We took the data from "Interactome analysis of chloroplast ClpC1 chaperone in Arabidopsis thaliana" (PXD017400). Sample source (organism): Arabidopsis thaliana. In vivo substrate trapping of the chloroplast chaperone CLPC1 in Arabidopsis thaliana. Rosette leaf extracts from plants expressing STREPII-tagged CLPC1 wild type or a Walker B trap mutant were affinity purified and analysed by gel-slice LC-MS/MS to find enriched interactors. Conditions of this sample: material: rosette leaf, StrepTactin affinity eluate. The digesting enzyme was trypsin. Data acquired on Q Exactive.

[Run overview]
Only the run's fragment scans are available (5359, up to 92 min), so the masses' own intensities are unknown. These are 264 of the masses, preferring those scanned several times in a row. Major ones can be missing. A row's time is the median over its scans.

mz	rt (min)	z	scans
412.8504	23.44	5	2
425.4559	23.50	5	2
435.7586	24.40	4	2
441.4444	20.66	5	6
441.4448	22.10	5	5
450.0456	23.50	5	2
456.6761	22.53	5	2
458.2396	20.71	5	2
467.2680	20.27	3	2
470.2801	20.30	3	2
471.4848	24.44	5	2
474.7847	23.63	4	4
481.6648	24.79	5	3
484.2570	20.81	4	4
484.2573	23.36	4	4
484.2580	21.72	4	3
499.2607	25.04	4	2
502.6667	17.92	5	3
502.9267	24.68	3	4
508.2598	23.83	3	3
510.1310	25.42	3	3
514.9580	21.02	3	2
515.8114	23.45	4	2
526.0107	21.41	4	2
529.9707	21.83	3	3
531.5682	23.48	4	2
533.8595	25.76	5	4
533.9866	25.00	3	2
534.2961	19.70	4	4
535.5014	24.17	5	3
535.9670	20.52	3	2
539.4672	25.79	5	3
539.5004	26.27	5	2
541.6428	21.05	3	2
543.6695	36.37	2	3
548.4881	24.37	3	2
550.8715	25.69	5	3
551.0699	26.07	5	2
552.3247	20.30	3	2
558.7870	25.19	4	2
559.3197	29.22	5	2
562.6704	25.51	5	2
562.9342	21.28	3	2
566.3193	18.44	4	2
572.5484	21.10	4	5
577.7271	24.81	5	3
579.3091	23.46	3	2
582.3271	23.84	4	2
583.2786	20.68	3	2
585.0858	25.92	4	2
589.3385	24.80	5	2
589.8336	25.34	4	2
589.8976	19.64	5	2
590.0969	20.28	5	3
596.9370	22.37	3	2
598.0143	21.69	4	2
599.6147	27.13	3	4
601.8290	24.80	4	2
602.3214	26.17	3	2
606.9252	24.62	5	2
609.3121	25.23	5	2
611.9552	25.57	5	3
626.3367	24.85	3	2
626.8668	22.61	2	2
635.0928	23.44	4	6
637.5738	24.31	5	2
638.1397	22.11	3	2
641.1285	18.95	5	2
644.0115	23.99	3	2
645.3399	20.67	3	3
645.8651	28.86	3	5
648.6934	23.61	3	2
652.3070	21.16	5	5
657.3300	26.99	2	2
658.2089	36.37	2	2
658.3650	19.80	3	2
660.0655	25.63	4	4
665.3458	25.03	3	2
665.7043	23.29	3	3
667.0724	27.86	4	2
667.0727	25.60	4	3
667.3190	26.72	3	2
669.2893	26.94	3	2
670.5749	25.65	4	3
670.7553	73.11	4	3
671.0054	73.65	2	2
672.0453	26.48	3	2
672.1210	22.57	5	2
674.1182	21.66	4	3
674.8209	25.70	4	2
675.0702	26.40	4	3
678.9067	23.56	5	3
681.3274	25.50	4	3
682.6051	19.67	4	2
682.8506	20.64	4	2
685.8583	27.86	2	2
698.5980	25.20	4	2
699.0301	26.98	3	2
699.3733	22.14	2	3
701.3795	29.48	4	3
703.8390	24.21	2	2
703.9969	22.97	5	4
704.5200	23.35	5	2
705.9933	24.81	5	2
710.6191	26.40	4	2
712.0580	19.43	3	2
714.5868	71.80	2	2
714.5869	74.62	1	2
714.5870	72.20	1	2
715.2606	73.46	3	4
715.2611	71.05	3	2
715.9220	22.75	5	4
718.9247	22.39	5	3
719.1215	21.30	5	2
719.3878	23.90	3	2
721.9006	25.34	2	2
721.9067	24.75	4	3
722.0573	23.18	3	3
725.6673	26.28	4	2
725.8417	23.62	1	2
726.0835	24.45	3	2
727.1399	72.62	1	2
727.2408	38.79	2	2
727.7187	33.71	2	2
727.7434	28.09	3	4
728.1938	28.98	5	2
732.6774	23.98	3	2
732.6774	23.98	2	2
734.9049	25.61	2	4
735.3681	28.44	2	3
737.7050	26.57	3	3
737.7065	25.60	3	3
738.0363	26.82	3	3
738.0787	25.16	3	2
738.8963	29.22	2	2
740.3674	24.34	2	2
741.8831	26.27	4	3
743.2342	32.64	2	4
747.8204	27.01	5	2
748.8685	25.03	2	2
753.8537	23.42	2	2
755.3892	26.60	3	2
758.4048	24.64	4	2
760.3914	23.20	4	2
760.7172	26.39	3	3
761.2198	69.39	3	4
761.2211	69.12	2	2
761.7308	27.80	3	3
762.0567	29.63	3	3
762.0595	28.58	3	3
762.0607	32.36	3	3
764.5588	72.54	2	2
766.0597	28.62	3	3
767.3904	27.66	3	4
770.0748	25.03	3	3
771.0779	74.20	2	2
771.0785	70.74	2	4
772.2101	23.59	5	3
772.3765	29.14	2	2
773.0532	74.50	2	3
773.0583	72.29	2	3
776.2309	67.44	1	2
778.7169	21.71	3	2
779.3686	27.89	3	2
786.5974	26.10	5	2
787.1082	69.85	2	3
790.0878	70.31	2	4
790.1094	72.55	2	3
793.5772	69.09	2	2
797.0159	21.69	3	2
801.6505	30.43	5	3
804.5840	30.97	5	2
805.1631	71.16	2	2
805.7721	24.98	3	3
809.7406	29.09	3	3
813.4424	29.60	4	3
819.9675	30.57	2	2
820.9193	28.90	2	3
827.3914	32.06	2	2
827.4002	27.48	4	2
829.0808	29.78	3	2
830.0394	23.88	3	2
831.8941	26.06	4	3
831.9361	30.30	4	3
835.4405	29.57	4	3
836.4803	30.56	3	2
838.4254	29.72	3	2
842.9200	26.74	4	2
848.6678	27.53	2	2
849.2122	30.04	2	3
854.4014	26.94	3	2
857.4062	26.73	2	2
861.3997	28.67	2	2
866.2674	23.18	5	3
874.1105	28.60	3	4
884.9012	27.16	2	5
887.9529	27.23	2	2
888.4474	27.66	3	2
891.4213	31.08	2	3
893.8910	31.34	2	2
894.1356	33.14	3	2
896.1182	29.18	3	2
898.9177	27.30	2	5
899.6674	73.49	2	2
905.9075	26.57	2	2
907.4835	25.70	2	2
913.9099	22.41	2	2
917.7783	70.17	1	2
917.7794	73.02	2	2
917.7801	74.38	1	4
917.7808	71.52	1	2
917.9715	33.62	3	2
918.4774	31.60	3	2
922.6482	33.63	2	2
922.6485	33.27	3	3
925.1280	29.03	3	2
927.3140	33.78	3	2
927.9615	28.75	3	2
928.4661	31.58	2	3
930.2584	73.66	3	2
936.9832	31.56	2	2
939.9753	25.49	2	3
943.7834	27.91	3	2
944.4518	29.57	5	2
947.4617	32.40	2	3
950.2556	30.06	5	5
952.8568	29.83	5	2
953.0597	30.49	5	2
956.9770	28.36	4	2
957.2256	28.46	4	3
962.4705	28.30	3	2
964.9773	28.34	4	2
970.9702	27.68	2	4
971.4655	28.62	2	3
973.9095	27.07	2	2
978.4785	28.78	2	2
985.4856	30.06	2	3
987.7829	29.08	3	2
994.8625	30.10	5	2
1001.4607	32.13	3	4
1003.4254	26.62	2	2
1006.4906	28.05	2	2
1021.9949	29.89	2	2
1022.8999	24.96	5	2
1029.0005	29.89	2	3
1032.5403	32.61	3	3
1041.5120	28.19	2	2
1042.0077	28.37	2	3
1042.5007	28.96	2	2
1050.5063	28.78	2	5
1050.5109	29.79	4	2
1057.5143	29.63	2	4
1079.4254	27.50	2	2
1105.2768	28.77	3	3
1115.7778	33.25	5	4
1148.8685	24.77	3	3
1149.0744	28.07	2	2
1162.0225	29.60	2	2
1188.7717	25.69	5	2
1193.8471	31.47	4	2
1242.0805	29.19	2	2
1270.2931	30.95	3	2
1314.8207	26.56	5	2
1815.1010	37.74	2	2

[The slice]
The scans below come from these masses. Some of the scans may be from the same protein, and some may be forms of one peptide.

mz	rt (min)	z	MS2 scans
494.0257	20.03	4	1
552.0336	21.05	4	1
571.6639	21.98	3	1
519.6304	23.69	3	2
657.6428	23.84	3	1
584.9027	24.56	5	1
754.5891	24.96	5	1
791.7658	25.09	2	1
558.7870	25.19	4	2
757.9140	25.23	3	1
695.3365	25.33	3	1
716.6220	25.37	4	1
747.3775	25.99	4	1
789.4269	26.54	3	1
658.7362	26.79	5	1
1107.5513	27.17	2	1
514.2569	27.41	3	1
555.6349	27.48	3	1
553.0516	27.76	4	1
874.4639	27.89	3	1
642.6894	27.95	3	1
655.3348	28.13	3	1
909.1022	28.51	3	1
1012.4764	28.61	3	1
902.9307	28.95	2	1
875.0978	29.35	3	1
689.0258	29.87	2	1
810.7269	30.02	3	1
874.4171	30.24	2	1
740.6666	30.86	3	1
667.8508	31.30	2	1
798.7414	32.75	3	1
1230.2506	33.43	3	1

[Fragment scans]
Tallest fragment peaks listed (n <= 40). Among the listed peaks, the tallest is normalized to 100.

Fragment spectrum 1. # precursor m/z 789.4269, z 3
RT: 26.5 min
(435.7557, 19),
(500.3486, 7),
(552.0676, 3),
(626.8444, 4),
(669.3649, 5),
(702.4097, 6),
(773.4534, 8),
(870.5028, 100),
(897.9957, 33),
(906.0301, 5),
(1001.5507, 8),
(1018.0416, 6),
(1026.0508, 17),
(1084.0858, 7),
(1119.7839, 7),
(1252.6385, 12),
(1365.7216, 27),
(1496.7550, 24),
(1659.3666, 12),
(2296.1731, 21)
Peaks accounted for:
- 435.7557: y8++
- 500.3486: y4
- 702.4097: y6
- 773.4534: y7
- 870.5028: y8
- 897.9957: y17++
- 1001.5507: y9
- 1026.0508: y19++
- 1252.6385: b12
- 1365.7216: b13
- 1496.7550: b14
Proposed peptide: AMIQQPRVPSSGLMPASDVLIR (0.90)
Protein: ATP-dependent Clp protease proteolytic subunit-related protein 3, chloroplastic (CLPR3, Q8L770)

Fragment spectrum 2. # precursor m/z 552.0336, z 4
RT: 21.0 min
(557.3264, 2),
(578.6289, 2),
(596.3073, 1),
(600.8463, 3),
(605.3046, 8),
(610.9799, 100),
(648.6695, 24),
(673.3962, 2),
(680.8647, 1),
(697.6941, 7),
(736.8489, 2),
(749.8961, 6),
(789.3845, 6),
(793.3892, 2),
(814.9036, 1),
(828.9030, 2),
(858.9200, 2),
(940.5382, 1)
Peaks accounted for:
- 557.3264: y10++
- 578.6289: y15+++
- 600.8463: y11++
- 610.9799: y16+++
- 648.6695: y17+++
- 673.3962: y6
- 680.8647: y12++
- 697.6941: y18+++
- 789.3845: y14++
- 814.9036: b15-NH3++
- 858.9200: y15-NH3++
- 940.5382: y8-NH3
Proposed peptide: GGFIPRGC(cam)C(cam)SGVQRLNSLAR (0.90)
Protein: Non-specific lipid-transfer protein 5 (LTP5, Q9XFS7)

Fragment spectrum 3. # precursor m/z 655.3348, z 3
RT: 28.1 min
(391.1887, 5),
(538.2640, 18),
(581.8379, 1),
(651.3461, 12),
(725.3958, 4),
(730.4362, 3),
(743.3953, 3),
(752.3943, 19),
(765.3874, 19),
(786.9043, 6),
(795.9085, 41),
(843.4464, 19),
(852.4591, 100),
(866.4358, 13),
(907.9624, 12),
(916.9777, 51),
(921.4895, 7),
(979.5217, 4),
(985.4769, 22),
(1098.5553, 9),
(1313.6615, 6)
Peaks accounted for:
- 391.1887: y3
- 538.2640: y4
- 651.3461: y5
- 743.3953: y13-H2O++
- 752.3943: y13++
- 765.3874: y6
- 786.9043: y14-H2O++
- 795.9085: y14++
- 843.4464: y15-H2O++
- 852.4591: y15++
- 866.4358: y7
- 907.9624: y16-H2O++
- 916.9777: y16++
- 979.5217: y8
- 985.4769: b9
- 1098.5553: b10
- 1313.6615: b12
Proposed peptide: MELSPRAAELTNLFESR (0.99)
Protein: ATP synthase subunit alpha, mitochondrial (ATPA, P92549)

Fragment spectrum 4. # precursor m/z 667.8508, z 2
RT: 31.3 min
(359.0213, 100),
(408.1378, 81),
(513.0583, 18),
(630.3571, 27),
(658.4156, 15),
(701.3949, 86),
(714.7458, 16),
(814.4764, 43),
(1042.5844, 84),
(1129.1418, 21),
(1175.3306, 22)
Peaks accounted for:
- 408.1378: b3
- 630.3571: y6
- 701.3949: y7
- 814.4764: y8
- 1042.5844: y10
Proposed peptide: YEDLLAAIEAAR (0.90)
Protein: Thioredoxin F2, chloroplastic (At5g16400, Q9XFH9)

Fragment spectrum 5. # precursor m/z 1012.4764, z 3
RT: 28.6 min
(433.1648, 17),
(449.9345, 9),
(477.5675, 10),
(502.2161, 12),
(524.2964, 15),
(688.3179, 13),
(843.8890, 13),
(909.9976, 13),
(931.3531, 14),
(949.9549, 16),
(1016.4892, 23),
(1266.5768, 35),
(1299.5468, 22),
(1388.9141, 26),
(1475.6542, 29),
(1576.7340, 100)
Peaks accounted for:
- 502.2161: b5
- 688.3179: b7
- 1016.4892: b10
- 1266.5768: b25++
- 1576.7340: b15
Proposed peptide: SAIDDVSSQLKSEDTPNGAALSTDEIEATA (0.60) / anything else (0.40)
Protein: hypothetical protein (AT9943_LOCUS3095, A0A7G2DYR0), if the peptide is right

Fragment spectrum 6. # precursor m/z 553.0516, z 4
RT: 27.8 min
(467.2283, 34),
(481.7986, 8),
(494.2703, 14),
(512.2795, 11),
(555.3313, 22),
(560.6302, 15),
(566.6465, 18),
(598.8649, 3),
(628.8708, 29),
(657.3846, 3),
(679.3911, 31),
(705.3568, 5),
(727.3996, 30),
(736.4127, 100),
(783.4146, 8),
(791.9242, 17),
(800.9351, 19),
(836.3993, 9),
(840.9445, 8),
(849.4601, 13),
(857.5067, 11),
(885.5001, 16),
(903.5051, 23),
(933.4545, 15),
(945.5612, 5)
Peaks accounted for:
- 481.7986: y8++
- 494.2703: b5-H2O
- 512.2795: b5
- 555.3313: y9++
- 566.6465: y14+++
- 628.8708: y10++
- 679.3911: y11++
- 736.4127: y12++
- 791.9242: y13-H2O++
- 800.9351: y13++
- 840.9445: y14-NH3++
- 849.4601: y14++
- 945.5612: y8-NH3
Proposed peptide: QAVVNPENTFFSVKRFIGR (0.90)
Protein: Heat shock 70 kDa protein 6, chloroplastic (HSP70-6, Q9STW6) (or a close relative)

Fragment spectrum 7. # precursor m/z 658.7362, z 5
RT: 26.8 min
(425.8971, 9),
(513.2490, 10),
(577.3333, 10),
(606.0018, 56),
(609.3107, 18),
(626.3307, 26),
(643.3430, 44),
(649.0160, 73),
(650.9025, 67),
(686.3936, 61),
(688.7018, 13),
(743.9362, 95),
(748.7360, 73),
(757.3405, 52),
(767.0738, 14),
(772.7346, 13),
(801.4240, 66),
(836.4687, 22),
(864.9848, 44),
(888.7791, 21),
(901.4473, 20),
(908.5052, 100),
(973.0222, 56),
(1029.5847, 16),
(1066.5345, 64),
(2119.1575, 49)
Peaks accounted for:
- 513.2490: b5
- 606.0018: y16+++
- 609.3107: b6-NH3
- 626.3307: b6
- 649.0160: y17+++
- 650.9025: y10++
- 743.9362: y12++
- 748.7360: y20+++
- 801.4240: y22+++
- 836.4687: y14++
- 864.9848: y15++
- 888.7791: y24+++
- 908.5052: y16++
- 973.0222: y17++
Proposed peptide: MGINPIMMSAGELESGNAGEPAKLIRQRYR (0.90)
Protein: Ribulose bisphosphate carboxylase/oxygenase activase, chloroplastic (RCA, P10896)

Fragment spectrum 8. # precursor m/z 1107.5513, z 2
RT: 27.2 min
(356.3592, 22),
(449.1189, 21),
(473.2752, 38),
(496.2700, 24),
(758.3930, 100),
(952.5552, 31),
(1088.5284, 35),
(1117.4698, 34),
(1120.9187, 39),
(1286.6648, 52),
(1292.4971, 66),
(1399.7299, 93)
Peaks accounted for:
- 473.2752: y4
- 758.3930: y7
- 1286.6648: y13
- 1399.7299: y14
Proposed peptide: GAAQMDGAILVVSGADGPMPQTK (0.35) / anything else (0.65)
Protein: Elongation factor Tu, chloroplastic (TUFA, P17745), if the peptide is right

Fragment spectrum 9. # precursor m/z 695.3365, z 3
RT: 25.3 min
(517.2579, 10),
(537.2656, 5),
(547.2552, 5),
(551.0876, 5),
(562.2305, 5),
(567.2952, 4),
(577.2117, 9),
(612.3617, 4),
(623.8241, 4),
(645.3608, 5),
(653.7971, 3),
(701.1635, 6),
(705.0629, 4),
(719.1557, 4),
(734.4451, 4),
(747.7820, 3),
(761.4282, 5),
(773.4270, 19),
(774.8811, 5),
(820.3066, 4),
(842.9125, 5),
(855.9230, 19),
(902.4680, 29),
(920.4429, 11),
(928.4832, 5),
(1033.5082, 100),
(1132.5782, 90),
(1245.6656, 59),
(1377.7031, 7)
Peaks accounted for:
- 517.2579: y8++
- 645.3608: y5
- 773.4270: y6
- 855.9230: y14++
- 902.4680: y7
- 920.4429: y15++
- 1033.5082: y8
- 1132.5782: y9
- 1245.6656: y10
Proposed peptide: LMEYGNMLVMEQENVKR (0.99)
Protein: Ribulose bisphosphate carboxylase/oxygenase activase, chloroplastic (RCA, P10896)

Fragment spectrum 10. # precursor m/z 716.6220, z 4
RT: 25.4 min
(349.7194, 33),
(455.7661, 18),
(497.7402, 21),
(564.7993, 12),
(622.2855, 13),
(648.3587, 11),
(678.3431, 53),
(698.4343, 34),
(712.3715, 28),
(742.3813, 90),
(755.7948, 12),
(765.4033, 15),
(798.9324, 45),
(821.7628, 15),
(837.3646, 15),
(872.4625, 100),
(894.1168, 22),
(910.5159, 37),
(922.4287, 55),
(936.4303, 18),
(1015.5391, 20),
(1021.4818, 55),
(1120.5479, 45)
Peaks accounted for:
- 349.7194: y6++
- 455.7661: y8++
- 678.3431: y12++
- 698.4343: y6
- 712.3715: precursor-NH3++++
- 742.3813: y13++
- 798.9324: y14++
- 821.7628: y21+++
- 872.4625: y15++
- 910.5159: y8
- 922.4287: b8
- 1021.4818: b9
- 1120.5479: b10
Proposed peptide: ALSEKYDDVVFLKLDCNPDNRPLAK (0.90)
Protein: Thioredoxin F1, chloroplastic (At3g02730, Q9XFH8)

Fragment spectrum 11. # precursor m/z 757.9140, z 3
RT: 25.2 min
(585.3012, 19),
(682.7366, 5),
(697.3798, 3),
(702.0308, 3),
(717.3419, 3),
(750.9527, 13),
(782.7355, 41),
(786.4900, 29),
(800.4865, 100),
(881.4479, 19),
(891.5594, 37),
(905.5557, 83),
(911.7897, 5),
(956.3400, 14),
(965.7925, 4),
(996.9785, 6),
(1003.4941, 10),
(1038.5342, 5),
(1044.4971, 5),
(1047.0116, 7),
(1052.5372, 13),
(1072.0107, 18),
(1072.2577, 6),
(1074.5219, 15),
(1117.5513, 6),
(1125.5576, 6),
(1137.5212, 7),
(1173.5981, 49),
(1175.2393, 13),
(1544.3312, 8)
Peaks accounted for: none
Proposed peptide: none found

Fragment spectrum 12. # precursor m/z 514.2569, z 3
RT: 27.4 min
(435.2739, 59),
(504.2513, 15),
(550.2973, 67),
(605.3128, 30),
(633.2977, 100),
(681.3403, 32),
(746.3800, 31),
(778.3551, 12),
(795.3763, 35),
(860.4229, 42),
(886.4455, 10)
Peaks accounted for:
- 435.2739: y3
- 504.2513: b4
- 550.2973: y4
- 633.2977: b5
- 681.3403: y5
- 746.3800: b6
- 778.3551: y6-NH3
- 795.3763: y6
- 860.4229: b7
Proposed peptide: ARFEELNMDLFR (0.99)
Protein: Heat shock 70 kDa protein 1 (HSP70-1, P22953) (or a close relative)

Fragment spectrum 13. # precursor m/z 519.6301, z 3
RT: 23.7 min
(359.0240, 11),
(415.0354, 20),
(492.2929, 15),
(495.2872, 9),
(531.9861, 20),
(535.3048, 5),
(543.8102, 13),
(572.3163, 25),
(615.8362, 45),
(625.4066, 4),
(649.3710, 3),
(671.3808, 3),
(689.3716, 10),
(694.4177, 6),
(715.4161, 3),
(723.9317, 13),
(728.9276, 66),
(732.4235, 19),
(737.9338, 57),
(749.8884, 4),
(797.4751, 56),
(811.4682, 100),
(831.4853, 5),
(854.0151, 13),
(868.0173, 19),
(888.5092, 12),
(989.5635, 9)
Peaks accounted for: none
Proposed peptide: no confident match

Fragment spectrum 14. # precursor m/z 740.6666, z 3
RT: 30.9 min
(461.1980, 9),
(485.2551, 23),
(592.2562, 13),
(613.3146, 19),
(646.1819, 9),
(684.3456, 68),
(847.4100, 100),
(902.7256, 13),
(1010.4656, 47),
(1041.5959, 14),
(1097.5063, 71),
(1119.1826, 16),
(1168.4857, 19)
Peaks accounted for:
- 485.2551: y3
- 592.2562: b5
- 613.3146: y4
- 684.3456: y5
- 847.4100: y6
- 1010.4656: y7
- 1097.5063: y8
Proposed peptide: FMGQQPFDTASYYAQFYR (0.90)
Protein: Flocculation protein (DUF1296) (At3g07660, Q0WUY5)

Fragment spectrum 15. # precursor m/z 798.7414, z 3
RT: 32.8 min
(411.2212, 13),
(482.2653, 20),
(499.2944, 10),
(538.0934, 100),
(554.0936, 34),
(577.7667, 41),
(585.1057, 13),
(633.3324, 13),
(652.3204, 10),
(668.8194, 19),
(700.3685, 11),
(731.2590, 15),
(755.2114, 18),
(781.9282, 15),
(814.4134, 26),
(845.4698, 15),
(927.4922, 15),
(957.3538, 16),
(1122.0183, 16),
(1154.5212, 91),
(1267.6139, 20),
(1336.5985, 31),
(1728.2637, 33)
Peaks accounted for:
- 411.2212: y3
- 482.2653: y4
- 577.7667: b11++
- 652.3204: b6
- 668.8194: b13-H2O++
- 700.3685: y6
- 814.4134: y7
- 927.4922: y8
- 1154.5212: b11
- 1267.6139: b12
Proposed peptide: IMNVGHETSNALSLINAFAKTY (0.90)
Protein: Ripening-related protein-like (Q8L8T0)

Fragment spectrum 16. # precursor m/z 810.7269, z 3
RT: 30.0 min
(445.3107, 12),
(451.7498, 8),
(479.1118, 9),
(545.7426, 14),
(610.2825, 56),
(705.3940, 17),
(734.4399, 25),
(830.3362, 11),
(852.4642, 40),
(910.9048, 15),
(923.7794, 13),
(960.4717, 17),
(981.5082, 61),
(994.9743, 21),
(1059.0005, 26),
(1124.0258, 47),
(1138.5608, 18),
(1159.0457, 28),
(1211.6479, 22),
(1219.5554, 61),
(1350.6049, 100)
Peaks accounted for:
- 445.3107: y4
- 610.2825: b10++
- 705.3940: y6
- 852.4642: y7
- 981.5082: y8
- 994.9743: y16++
- 1059.0005: y17++
- 1159.0457: y19++
- 1219.5554: b10
- 1350.6049: b11
Proposed peptide: LAEQAERYEEMVEFMEKVAK (0.90)
Protein: 14-3-3-like protein GF14 chi (GRF1, P42643) (or a close relative)

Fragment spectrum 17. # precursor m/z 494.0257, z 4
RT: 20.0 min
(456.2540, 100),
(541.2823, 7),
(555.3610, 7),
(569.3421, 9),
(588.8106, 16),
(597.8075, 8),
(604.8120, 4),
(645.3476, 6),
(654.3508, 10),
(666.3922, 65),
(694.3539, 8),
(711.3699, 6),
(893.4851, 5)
Peaks accounted for:
- 456.2540: y4
- 569.3421: y5
- 588.8106: b11-H2O++
- 597.8075: b11++
- 645.3476: b12-H2O++
- 654.3508: b12++
- 666.3922: y6
- 694.3539: b6
- 893.4851: b8
Proposed peptide: VVHTEQKAVDSLPLPRPS (0.90)
Protein: Flocculation protein (DUF1296) (At3g07660, Q0WUY5)

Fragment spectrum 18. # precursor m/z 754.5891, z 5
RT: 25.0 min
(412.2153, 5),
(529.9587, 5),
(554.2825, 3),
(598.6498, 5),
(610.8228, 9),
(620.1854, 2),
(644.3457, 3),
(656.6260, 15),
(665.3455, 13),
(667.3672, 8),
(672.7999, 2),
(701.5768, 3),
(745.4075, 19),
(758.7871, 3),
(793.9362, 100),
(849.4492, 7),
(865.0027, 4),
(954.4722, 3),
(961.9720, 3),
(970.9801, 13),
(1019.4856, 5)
Peaks accounted for:
- 412.2153: b4-H2O
- 554.2825: y9++
- 610.8228: y10++
- 667.3672: y11++
- 745.4075: y13++
- 793.9362: y14++
- 849.4492: y15-NH3++
- 961.9720: b17-H2O++
- 970.9801: b17++
- 1019.4856: b18-NH3++
Proposed peptide: NTTIPTKKEQVFSTYSDNQPGVLIQVYEGERAR (0.60) / anything else (0.40)
Protein: Heat shock 70 kDa protein 1 (HSP70-1, P22953) (or a close relative), if the peptide is right

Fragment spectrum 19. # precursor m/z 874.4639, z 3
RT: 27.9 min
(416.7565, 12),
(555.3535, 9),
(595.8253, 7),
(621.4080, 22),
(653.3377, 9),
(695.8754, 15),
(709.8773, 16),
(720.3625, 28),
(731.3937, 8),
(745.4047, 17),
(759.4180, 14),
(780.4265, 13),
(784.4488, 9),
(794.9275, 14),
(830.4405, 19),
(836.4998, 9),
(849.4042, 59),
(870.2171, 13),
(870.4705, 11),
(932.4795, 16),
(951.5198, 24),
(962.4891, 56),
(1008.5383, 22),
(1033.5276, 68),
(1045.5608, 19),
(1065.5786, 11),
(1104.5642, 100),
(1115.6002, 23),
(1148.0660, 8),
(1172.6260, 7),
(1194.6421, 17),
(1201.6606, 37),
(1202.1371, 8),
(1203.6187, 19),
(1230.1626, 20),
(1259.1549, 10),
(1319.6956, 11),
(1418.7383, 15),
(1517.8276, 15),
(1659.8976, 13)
Peaks accounted for:
- 555.3535: b5
- 595.8253: b11++
- 653.3377: b12++
- 709.8773: b13++
- 720.3625: y8
- 759.4180: b14++
- 784.4488: b8
- 794.9275: b15++
- 830.4405: b16++
- 849.4042: y9
- 951.5198: b18++
- 962.4891: y10
- 1033.5276: y11
- 1104.5642: y12
- 1115.6002: b21++
- 1148.0660: y23++
- 1172.6260: b11-H2O
- 1194.6421: b23++
- 1203.6187: y13
- 1230.1626: b24++
- 1418.7383: b13
- 1517.8276: b14
- 1659.8976: b16
Proposed peptide: VVKEVTGAKYDDLVAAIETARSAASG (0.99)
Protein: Thioredoxin F1, chloroplastic (At3g02730, Q9XFH8)

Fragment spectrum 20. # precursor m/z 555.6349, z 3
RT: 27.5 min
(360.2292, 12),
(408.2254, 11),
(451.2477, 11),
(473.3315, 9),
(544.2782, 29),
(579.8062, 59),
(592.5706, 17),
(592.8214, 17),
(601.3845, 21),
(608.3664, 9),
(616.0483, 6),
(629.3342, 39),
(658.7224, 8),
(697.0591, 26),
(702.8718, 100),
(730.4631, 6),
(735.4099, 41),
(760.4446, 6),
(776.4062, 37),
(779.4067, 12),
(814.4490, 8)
Peaks accounted for:
- 408.2254: b3
- 451.2477: y8++
- 544.2782: y9++
- 579.8062: y10++
- 629.3342: y11++
- 702.8718: y12++
- 776.4062: y13++
- 814.4490: y7
Proposed peptide: IFFVAWSPDTARVR (0.99)
Protein: Actin-depolymerizing factor 3 (ADF3, Q9ZSK4)

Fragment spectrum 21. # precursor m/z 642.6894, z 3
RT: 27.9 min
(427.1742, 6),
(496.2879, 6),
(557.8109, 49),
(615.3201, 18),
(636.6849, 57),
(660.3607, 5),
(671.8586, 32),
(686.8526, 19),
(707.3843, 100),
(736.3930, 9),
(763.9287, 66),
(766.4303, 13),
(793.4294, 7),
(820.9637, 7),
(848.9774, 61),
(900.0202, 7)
Peaks accounted for:
- 557.8109: y10++
- 615.3201: y11++
- 636.6849: precursor-H2O+++
- 671.8586: y12++
- 707.3843: y13++
- 763.9287: y14++
- 766.4303: y7-NH3
- 848.9774: y16++
Proposed peptide: QTGLIAIDSMIPIGRGQR (0.90)
Protein: ATP synthase subunit alpha, chloroplastic (atpA, P56757)

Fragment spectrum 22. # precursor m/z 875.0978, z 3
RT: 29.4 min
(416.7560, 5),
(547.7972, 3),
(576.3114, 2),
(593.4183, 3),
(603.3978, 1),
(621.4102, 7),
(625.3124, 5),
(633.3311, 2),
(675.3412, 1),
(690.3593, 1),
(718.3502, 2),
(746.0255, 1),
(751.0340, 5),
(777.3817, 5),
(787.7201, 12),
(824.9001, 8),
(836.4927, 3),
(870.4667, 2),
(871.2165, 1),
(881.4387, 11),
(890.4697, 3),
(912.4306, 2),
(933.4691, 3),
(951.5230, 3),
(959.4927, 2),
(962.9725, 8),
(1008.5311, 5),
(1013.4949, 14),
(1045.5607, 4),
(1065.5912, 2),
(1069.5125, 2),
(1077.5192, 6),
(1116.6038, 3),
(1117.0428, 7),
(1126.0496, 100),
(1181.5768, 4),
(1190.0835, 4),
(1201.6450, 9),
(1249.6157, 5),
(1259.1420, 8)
Peaks accounted for:
- 625.3124: y11++
- 718.3502: y13++
- 751.0340: y20+++
- 824.9001: y15++
- 881.4387: y16++
- 962.9725: y17++
- 1013.4949: y18++
- 1077.5192: y19++
- 1117.0428: b20++
- 1126.0496: y20++
- 1181.5768: y21-NH3++
- 1190.0835: y21++
- 1249.6157: y11
Proposed peptide: MIQPQTYLNVADNSGARELMCIR (0.90)
Protein: Large ribosomal subunit protein uL14c (rpl14, P56792)

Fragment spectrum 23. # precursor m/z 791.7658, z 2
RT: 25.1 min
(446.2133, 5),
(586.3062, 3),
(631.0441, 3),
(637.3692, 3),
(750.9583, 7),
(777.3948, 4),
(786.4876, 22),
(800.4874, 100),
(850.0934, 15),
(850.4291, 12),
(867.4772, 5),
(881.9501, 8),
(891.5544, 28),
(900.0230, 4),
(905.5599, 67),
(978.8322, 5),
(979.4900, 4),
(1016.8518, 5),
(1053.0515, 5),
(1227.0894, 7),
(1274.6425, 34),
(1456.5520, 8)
Peaks accounted for: none
Proposed peptide: none found

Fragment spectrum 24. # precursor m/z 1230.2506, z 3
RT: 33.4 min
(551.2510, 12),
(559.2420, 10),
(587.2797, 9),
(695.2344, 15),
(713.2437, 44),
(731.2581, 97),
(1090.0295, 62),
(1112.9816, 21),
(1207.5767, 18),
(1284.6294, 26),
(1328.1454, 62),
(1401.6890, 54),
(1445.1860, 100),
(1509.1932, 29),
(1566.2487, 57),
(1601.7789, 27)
Peaks accounted for: none
Proposed peptide: unassigned

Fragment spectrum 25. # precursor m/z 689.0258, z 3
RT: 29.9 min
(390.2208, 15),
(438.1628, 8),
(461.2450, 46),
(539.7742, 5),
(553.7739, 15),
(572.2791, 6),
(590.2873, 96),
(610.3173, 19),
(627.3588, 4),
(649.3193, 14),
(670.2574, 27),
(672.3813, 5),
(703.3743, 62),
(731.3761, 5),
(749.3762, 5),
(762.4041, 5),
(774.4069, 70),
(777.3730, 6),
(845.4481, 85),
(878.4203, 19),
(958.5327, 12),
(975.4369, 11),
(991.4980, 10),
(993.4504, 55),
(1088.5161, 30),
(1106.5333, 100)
Peaks accounted for:
- 461.2450: y5
- 553.7739: b10++
- 572.2791: y6-H2O
- 590.2873: y6
- 610.3173: b11++
- 703.3743: y7
- 731.3761: b7-H2O
- 749.3762: b7
- 774.4069: y8
- 845.4481: y9
- 878.4203: b8
- 958.5327: y10
- 975.4369: b9-H2O
- 993.4504: b9
- 1088.5161: b10-H2O
- 1106.5333: b10
Proposed peptide: EVTGAKYEDLLAAIEAARSG at M+1 (0.90)
Protein: Thioredoxin F2, chloroplastic (At5g16400, Q9XFH9)

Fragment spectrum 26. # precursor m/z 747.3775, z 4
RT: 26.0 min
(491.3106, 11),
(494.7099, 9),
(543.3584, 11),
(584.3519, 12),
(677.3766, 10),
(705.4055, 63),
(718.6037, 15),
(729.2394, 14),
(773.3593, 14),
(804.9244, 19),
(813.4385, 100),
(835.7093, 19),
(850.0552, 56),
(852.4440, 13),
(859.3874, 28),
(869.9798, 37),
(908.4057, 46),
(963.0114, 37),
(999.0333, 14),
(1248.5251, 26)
Peaks accounted for:
- 491.3106: y8++
- 584.3519: y10++
- 705.4055: y13++
- 773.3593: b7
- 804.9244: y15-NH3++
- 813.4385: y15++
- 869.9798: y16++
- 963.0114: y18++
- 1248.5251: b12
Proposed peptide: MGINPIM(ox)MSAGELESGNAGEPAKLIRQR (0.40) / M(ox)GINPIMMSAGELESGNAGEPAKLIRQR (0.35) / MGINPIMM(ox)SAGELESGNAGEPAKLIRQR (0.15)
Protein: Ribulose bisphosphate carboxylase/oxygenase activase, chloroplastic (RCA, P10896)

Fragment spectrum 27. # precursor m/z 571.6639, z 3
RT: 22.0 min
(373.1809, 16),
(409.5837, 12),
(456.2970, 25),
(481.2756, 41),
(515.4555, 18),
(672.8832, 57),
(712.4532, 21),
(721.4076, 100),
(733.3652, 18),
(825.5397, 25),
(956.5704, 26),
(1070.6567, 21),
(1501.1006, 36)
Peaks accounted for:
- 456.2970: y4
- 672.8832: y12++
- 712.4532: y6
- 721.4076: y13++
- 825.5397: y7
- 956.5704: y8
Proposed peptide: SALPSSTIMIKQPIAR (0.90)
Protein: ATP-dependent Clp protease proteolytic subunit-related protein 4, chloroplastic (CLPR4, Q8LB10)

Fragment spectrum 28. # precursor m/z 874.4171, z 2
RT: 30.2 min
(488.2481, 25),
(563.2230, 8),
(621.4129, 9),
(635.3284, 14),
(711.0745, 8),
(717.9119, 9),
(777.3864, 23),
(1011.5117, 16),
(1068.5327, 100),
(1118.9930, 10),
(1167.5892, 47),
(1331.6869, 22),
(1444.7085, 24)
Peaks accounted for:
- 1011.5117: y8
- 1068.5327: y9
- 1444.7085: y13
Proposed peptide: AMTGGYVGQTFFPRCI (0.90)
Protein: NEDD8-conjugating enzyme Ubc12 (RCE1, Q9SDY5)

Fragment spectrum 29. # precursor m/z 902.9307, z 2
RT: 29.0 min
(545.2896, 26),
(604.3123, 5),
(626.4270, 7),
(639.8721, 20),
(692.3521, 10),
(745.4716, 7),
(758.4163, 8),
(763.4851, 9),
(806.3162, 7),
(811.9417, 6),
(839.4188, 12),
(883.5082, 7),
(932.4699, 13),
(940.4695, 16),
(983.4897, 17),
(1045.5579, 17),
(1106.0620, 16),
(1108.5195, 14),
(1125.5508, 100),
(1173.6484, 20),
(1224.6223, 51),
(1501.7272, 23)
Peaks accounted for:
- 545.2896: y4
- 692.3521: y5
- 839.4188: y6
- 940.4695: y7
- 1108.5195: y9-NH3
- 1125.5508: y9
- 1224.6223: y10
- 1501.7272: y13
Proposed peptide: AMTGGYVGQTFFPRC(cam)I (0.90)
Protein: NEDD8-conjugating enzyme Ubc12 (RCE1, Q9SDY5)

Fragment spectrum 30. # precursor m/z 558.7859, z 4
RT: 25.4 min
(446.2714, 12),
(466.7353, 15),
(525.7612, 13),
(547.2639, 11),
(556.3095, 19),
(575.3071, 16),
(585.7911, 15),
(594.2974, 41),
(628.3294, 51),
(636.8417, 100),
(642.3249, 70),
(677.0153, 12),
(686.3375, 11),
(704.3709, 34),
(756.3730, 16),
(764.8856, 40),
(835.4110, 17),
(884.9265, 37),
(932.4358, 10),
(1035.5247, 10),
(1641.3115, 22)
Peaks accounted for:
- 446.2714: y3
- 466.7353: y7++
- 547.2639: b4
- 585.7911: b10-NH3++
- 594.2974: b10++
- 628.3294: b5-H2O
- 642.3249: b11-NH3++
- 686.3375: y5-H2O
- 704.3709: y5
- 756.3730: b13-NH3++
- 764.8856: b13++
- 835.4110: y6
- 884.9265: b15-H2O++
Proposed peptide: QFRDVAQERGIPMEELWK (0.90)
Protein: Small ribosomal subunit protein uS5c (rps5, P93014)

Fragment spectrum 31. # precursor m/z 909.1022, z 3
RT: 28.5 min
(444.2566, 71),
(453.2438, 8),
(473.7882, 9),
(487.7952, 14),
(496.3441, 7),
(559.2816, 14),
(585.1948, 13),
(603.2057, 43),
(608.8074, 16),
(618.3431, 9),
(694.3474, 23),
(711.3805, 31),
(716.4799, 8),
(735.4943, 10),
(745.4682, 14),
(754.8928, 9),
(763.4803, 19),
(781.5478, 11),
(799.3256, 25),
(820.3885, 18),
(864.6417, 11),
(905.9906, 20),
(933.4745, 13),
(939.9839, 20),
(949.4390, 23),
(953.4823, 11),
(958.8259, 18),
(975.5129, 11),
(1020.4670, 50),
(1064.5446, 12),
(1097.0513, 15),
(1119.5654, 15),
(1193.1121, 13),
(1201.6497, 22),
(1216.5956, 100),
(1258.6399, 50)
Peaks accounted for:
- 444.2566: y4
- 559.2816: y5
- 608.8074: y11++
- 820.3885: y7
- 949.4390: y8
- 1020.4670: y9
- 1216.5956: y11
Proposed peptide: AQQVNLPVPEGC(cam)TDPVAENFDPTAR (0.90)
Protein: Ribulose bisphosphate carboxylase/oxygenase activase, chloroplastic (RCA, P10896)

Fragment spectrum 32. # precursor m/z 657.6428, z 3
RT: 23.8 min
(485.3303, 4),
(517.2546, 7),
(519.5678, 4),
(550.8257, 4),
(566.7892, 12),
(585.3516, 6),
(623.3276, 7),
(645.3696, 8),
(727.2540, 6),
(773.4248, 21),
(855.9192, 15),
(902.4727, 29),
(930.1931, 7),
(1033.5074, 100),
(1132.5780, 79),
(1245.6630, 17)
Against scan 9, the neutral mass is about 113.08 Da lighter. Shared peaks include scan 9's y5, y6, y7, y8, y8++, y9, y10 and y14++.
Peaks accounted for:
- 517.2546: y8++
- 566.7892: y9++
- 623.3276: y10++
- 645.3696: y5
- 773.4248: y6
- 855.9192: y14++
- 902.4727: y7
- 1033.5074: y8
- 1132.5780: y9
- 1245.6630: y10
Proposed peptide: MEYGNMLVMEQENVKR (0.90)
Protein: Ribulose bisphosphate carboxylase/oxygenase activase, chloroplastic (RCA, P10896)

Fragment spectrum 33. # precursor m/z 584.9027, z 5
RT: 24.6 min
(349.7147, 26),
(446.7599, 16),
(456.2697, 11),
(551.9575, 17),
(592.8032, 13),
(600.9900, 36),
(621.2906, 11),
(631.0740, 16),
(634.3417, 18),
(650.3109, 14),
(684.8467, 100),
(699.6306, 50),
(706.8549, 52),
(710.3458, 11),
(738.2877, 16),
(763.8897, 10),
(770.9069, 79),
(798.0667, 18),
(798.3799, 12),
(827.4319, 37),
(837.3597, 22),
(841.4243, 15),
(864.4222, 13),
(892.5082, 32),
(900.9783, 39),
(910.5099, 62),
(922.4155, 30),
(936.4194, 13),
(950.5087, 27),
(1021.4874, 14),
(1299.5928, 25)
Compared with scan 10, this peptide measures about 57.02 Da heavier. The peaks in common include scan 10's b8, b9, y6++ and y8. Moved by the same mass, divided by the ion's charge: that scan's y12++ to 706.8549, y13++ to 770.9069, y14++ to 827.4319, y15++ to 900.9783.
Peaks accounted for:
- 349.7147: y6++
- 446.7599: y8-H2O++
- 551.9575: y14+++
- 592.8032: y10++
- 600.9900: y15+++
- 650.3109: y11++
- 706.8549: y12++
- 770.9069: y13++
- 798.0667: y20+++
- 827.4319: y14++
- 892.5082: y8-H2O
- 900.9783: y15++
- 910.5099: y8
- 922.4155: b8
- 950.5087: y16++
- 1021.4874: b9
- 1299.5928: y11
Proposed peptide: ALSEKYDDVVFLKLDC(cam)NPDNRPLAK (0.90)
Protein: Thioredoxin F1, chloroplastic (At3g02730, Q9XFH8)

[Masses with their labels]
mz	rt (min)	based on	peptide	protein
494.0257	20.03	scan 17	VVHTEQKAVDSLPLPRPS	Flocculation protein (DUF1296) (Q0WUY5)
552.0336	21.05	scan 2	GGFIPRGC(cam)C(cam)SGVQRLNSLAR	LTP5
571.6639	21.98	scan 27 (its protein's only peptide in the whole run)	SALPSSTIMIKQPIAR	CLPR4 (rests on one peptide)
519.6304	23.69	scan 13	no label	-
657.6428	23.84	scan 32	MEYGNMLVMEQENVKR	RCA
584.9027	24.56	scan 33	ALSEKYDDVVFLKLDC(cam)NPDNRPLAK	At3g02730
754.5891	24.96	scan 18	NTTIPTKKEQVFSTYSDNQPGVLIQVYEGERAR (uncertain)	HSP70-1 (or a close relative), if the peptide is right
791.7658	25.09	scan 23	no label	-
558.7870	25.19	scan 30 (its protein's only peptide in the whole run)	QFRDVAQERGIPMEELWK	rps5 (rests on one peptide)
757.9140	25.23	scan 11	no label	-
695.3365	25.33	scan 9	LMEYGNMLVMEQENVKR	RCA
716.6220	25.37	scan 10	ALSEKYDDVVFLKLDCNPDNRPLAK	At3g02730
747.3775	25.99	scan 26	MGINPIM(ox)MSAGELESGNAGEPAKLIRQR (site uncertain)	RCA
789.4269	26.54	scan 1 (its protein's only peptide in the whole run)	AMIQQPRVPSSGLMPASDVLIR	CLPR3 (rests on one peptide)
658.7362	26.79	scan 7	MGINPIMMSAGELESGNAGEPAKLIRQRYR	RCA
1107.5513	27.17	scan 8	GAAQMDGAILVVSGADGPMPQTK (only a guess)	TUFA, if the peptide is right
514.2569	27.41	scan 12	ARFEELNMDLFR	HSP70-1 (or a close relative)
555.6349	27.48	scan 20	IFFVAWSPDTARVR	ADF3
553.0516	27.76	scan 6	QAVVNPENTFFSVKRFIGR	HSP70-6 (or a close relative)
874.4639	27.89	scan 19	VVKEVTGAKYDDLVAAIETARSAASG	At3g02730
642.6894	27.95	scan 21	QTGLIAIDSMIPIGRGQR	atpA
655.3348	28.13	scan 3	MELSPRAAELTNLFESR	ATPA
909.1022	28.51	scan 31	AQQVNLPVPEGC(cam)TDPVAENFDPTAR	RCA
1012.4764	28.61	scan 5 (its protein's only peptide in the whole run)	SAIDDVSSQLKSEDTPNGAALSTDEIEATA (uncertain)	hypothetical protein (A0A7G2DYR0), if the peptide is right (rests on one peptide)
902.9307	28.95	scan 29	AMTGGYVGQTFFPRC(cam)I	RCE1
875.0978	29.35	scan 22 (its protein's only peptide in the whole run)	MIQPQTYLNVADNSGARELMCIR	rpl14 (rests on one peptide)
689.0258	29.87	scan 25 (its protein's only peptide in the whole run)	EVTGAKYEDLLAAIEAARSG at M+1	At5g16400 (rests on one peptide)
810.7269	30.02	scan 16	LAEQAERYEEMVEFMEKVAK	GRF1 (or a close relative)
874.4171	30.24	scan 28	AMTGGYVGQTFFPRCI	RCE1
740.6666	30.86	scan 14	FMGQQPFDTASYYAQFYR	Flocculation protein (DUF1296) (Q0WUY5)
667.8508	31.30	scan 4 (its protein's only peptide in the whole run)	YEDLLAAIEAAR	At5g16400 (rests on one peptide)
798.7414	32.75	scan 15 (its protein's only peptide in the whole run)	IMNVGHETSNALSLINAFAKTY	Ripening-related protein-like (Q8L8T0) (rests on one peptide)
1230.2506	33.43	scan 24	no label	-

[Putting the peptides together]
- Scans 4 and 25: 2 peptides of Thioredoxin F2, chloroplastic (At5g16400, Q9XFH9). These scans cover residues 166-185 of its 185 residues.
- Scans 7, 9, 26, 31 and 32: 5 peptides of Ribulose bisphosphate carboxylase/oxygenase activase, chloroplastic (RCA, P10896). These scans cover residues 182-211, 393-409 and 440-464 of its 474 residues.
- Scans 10, 19 and 33: 2 peptides of Thioredoxin F1, chloroplastic (At3g02730, Q9XFH8). These scans cover residues 111-135 and 153-178 of its 178 residues.
- Scans 14 and 17: 2 peptides of Flocculation protein (DUF1296) (At3g07660, Q0WUY5). These scans cover residues 208-225 and 527-544 of its 841 residues.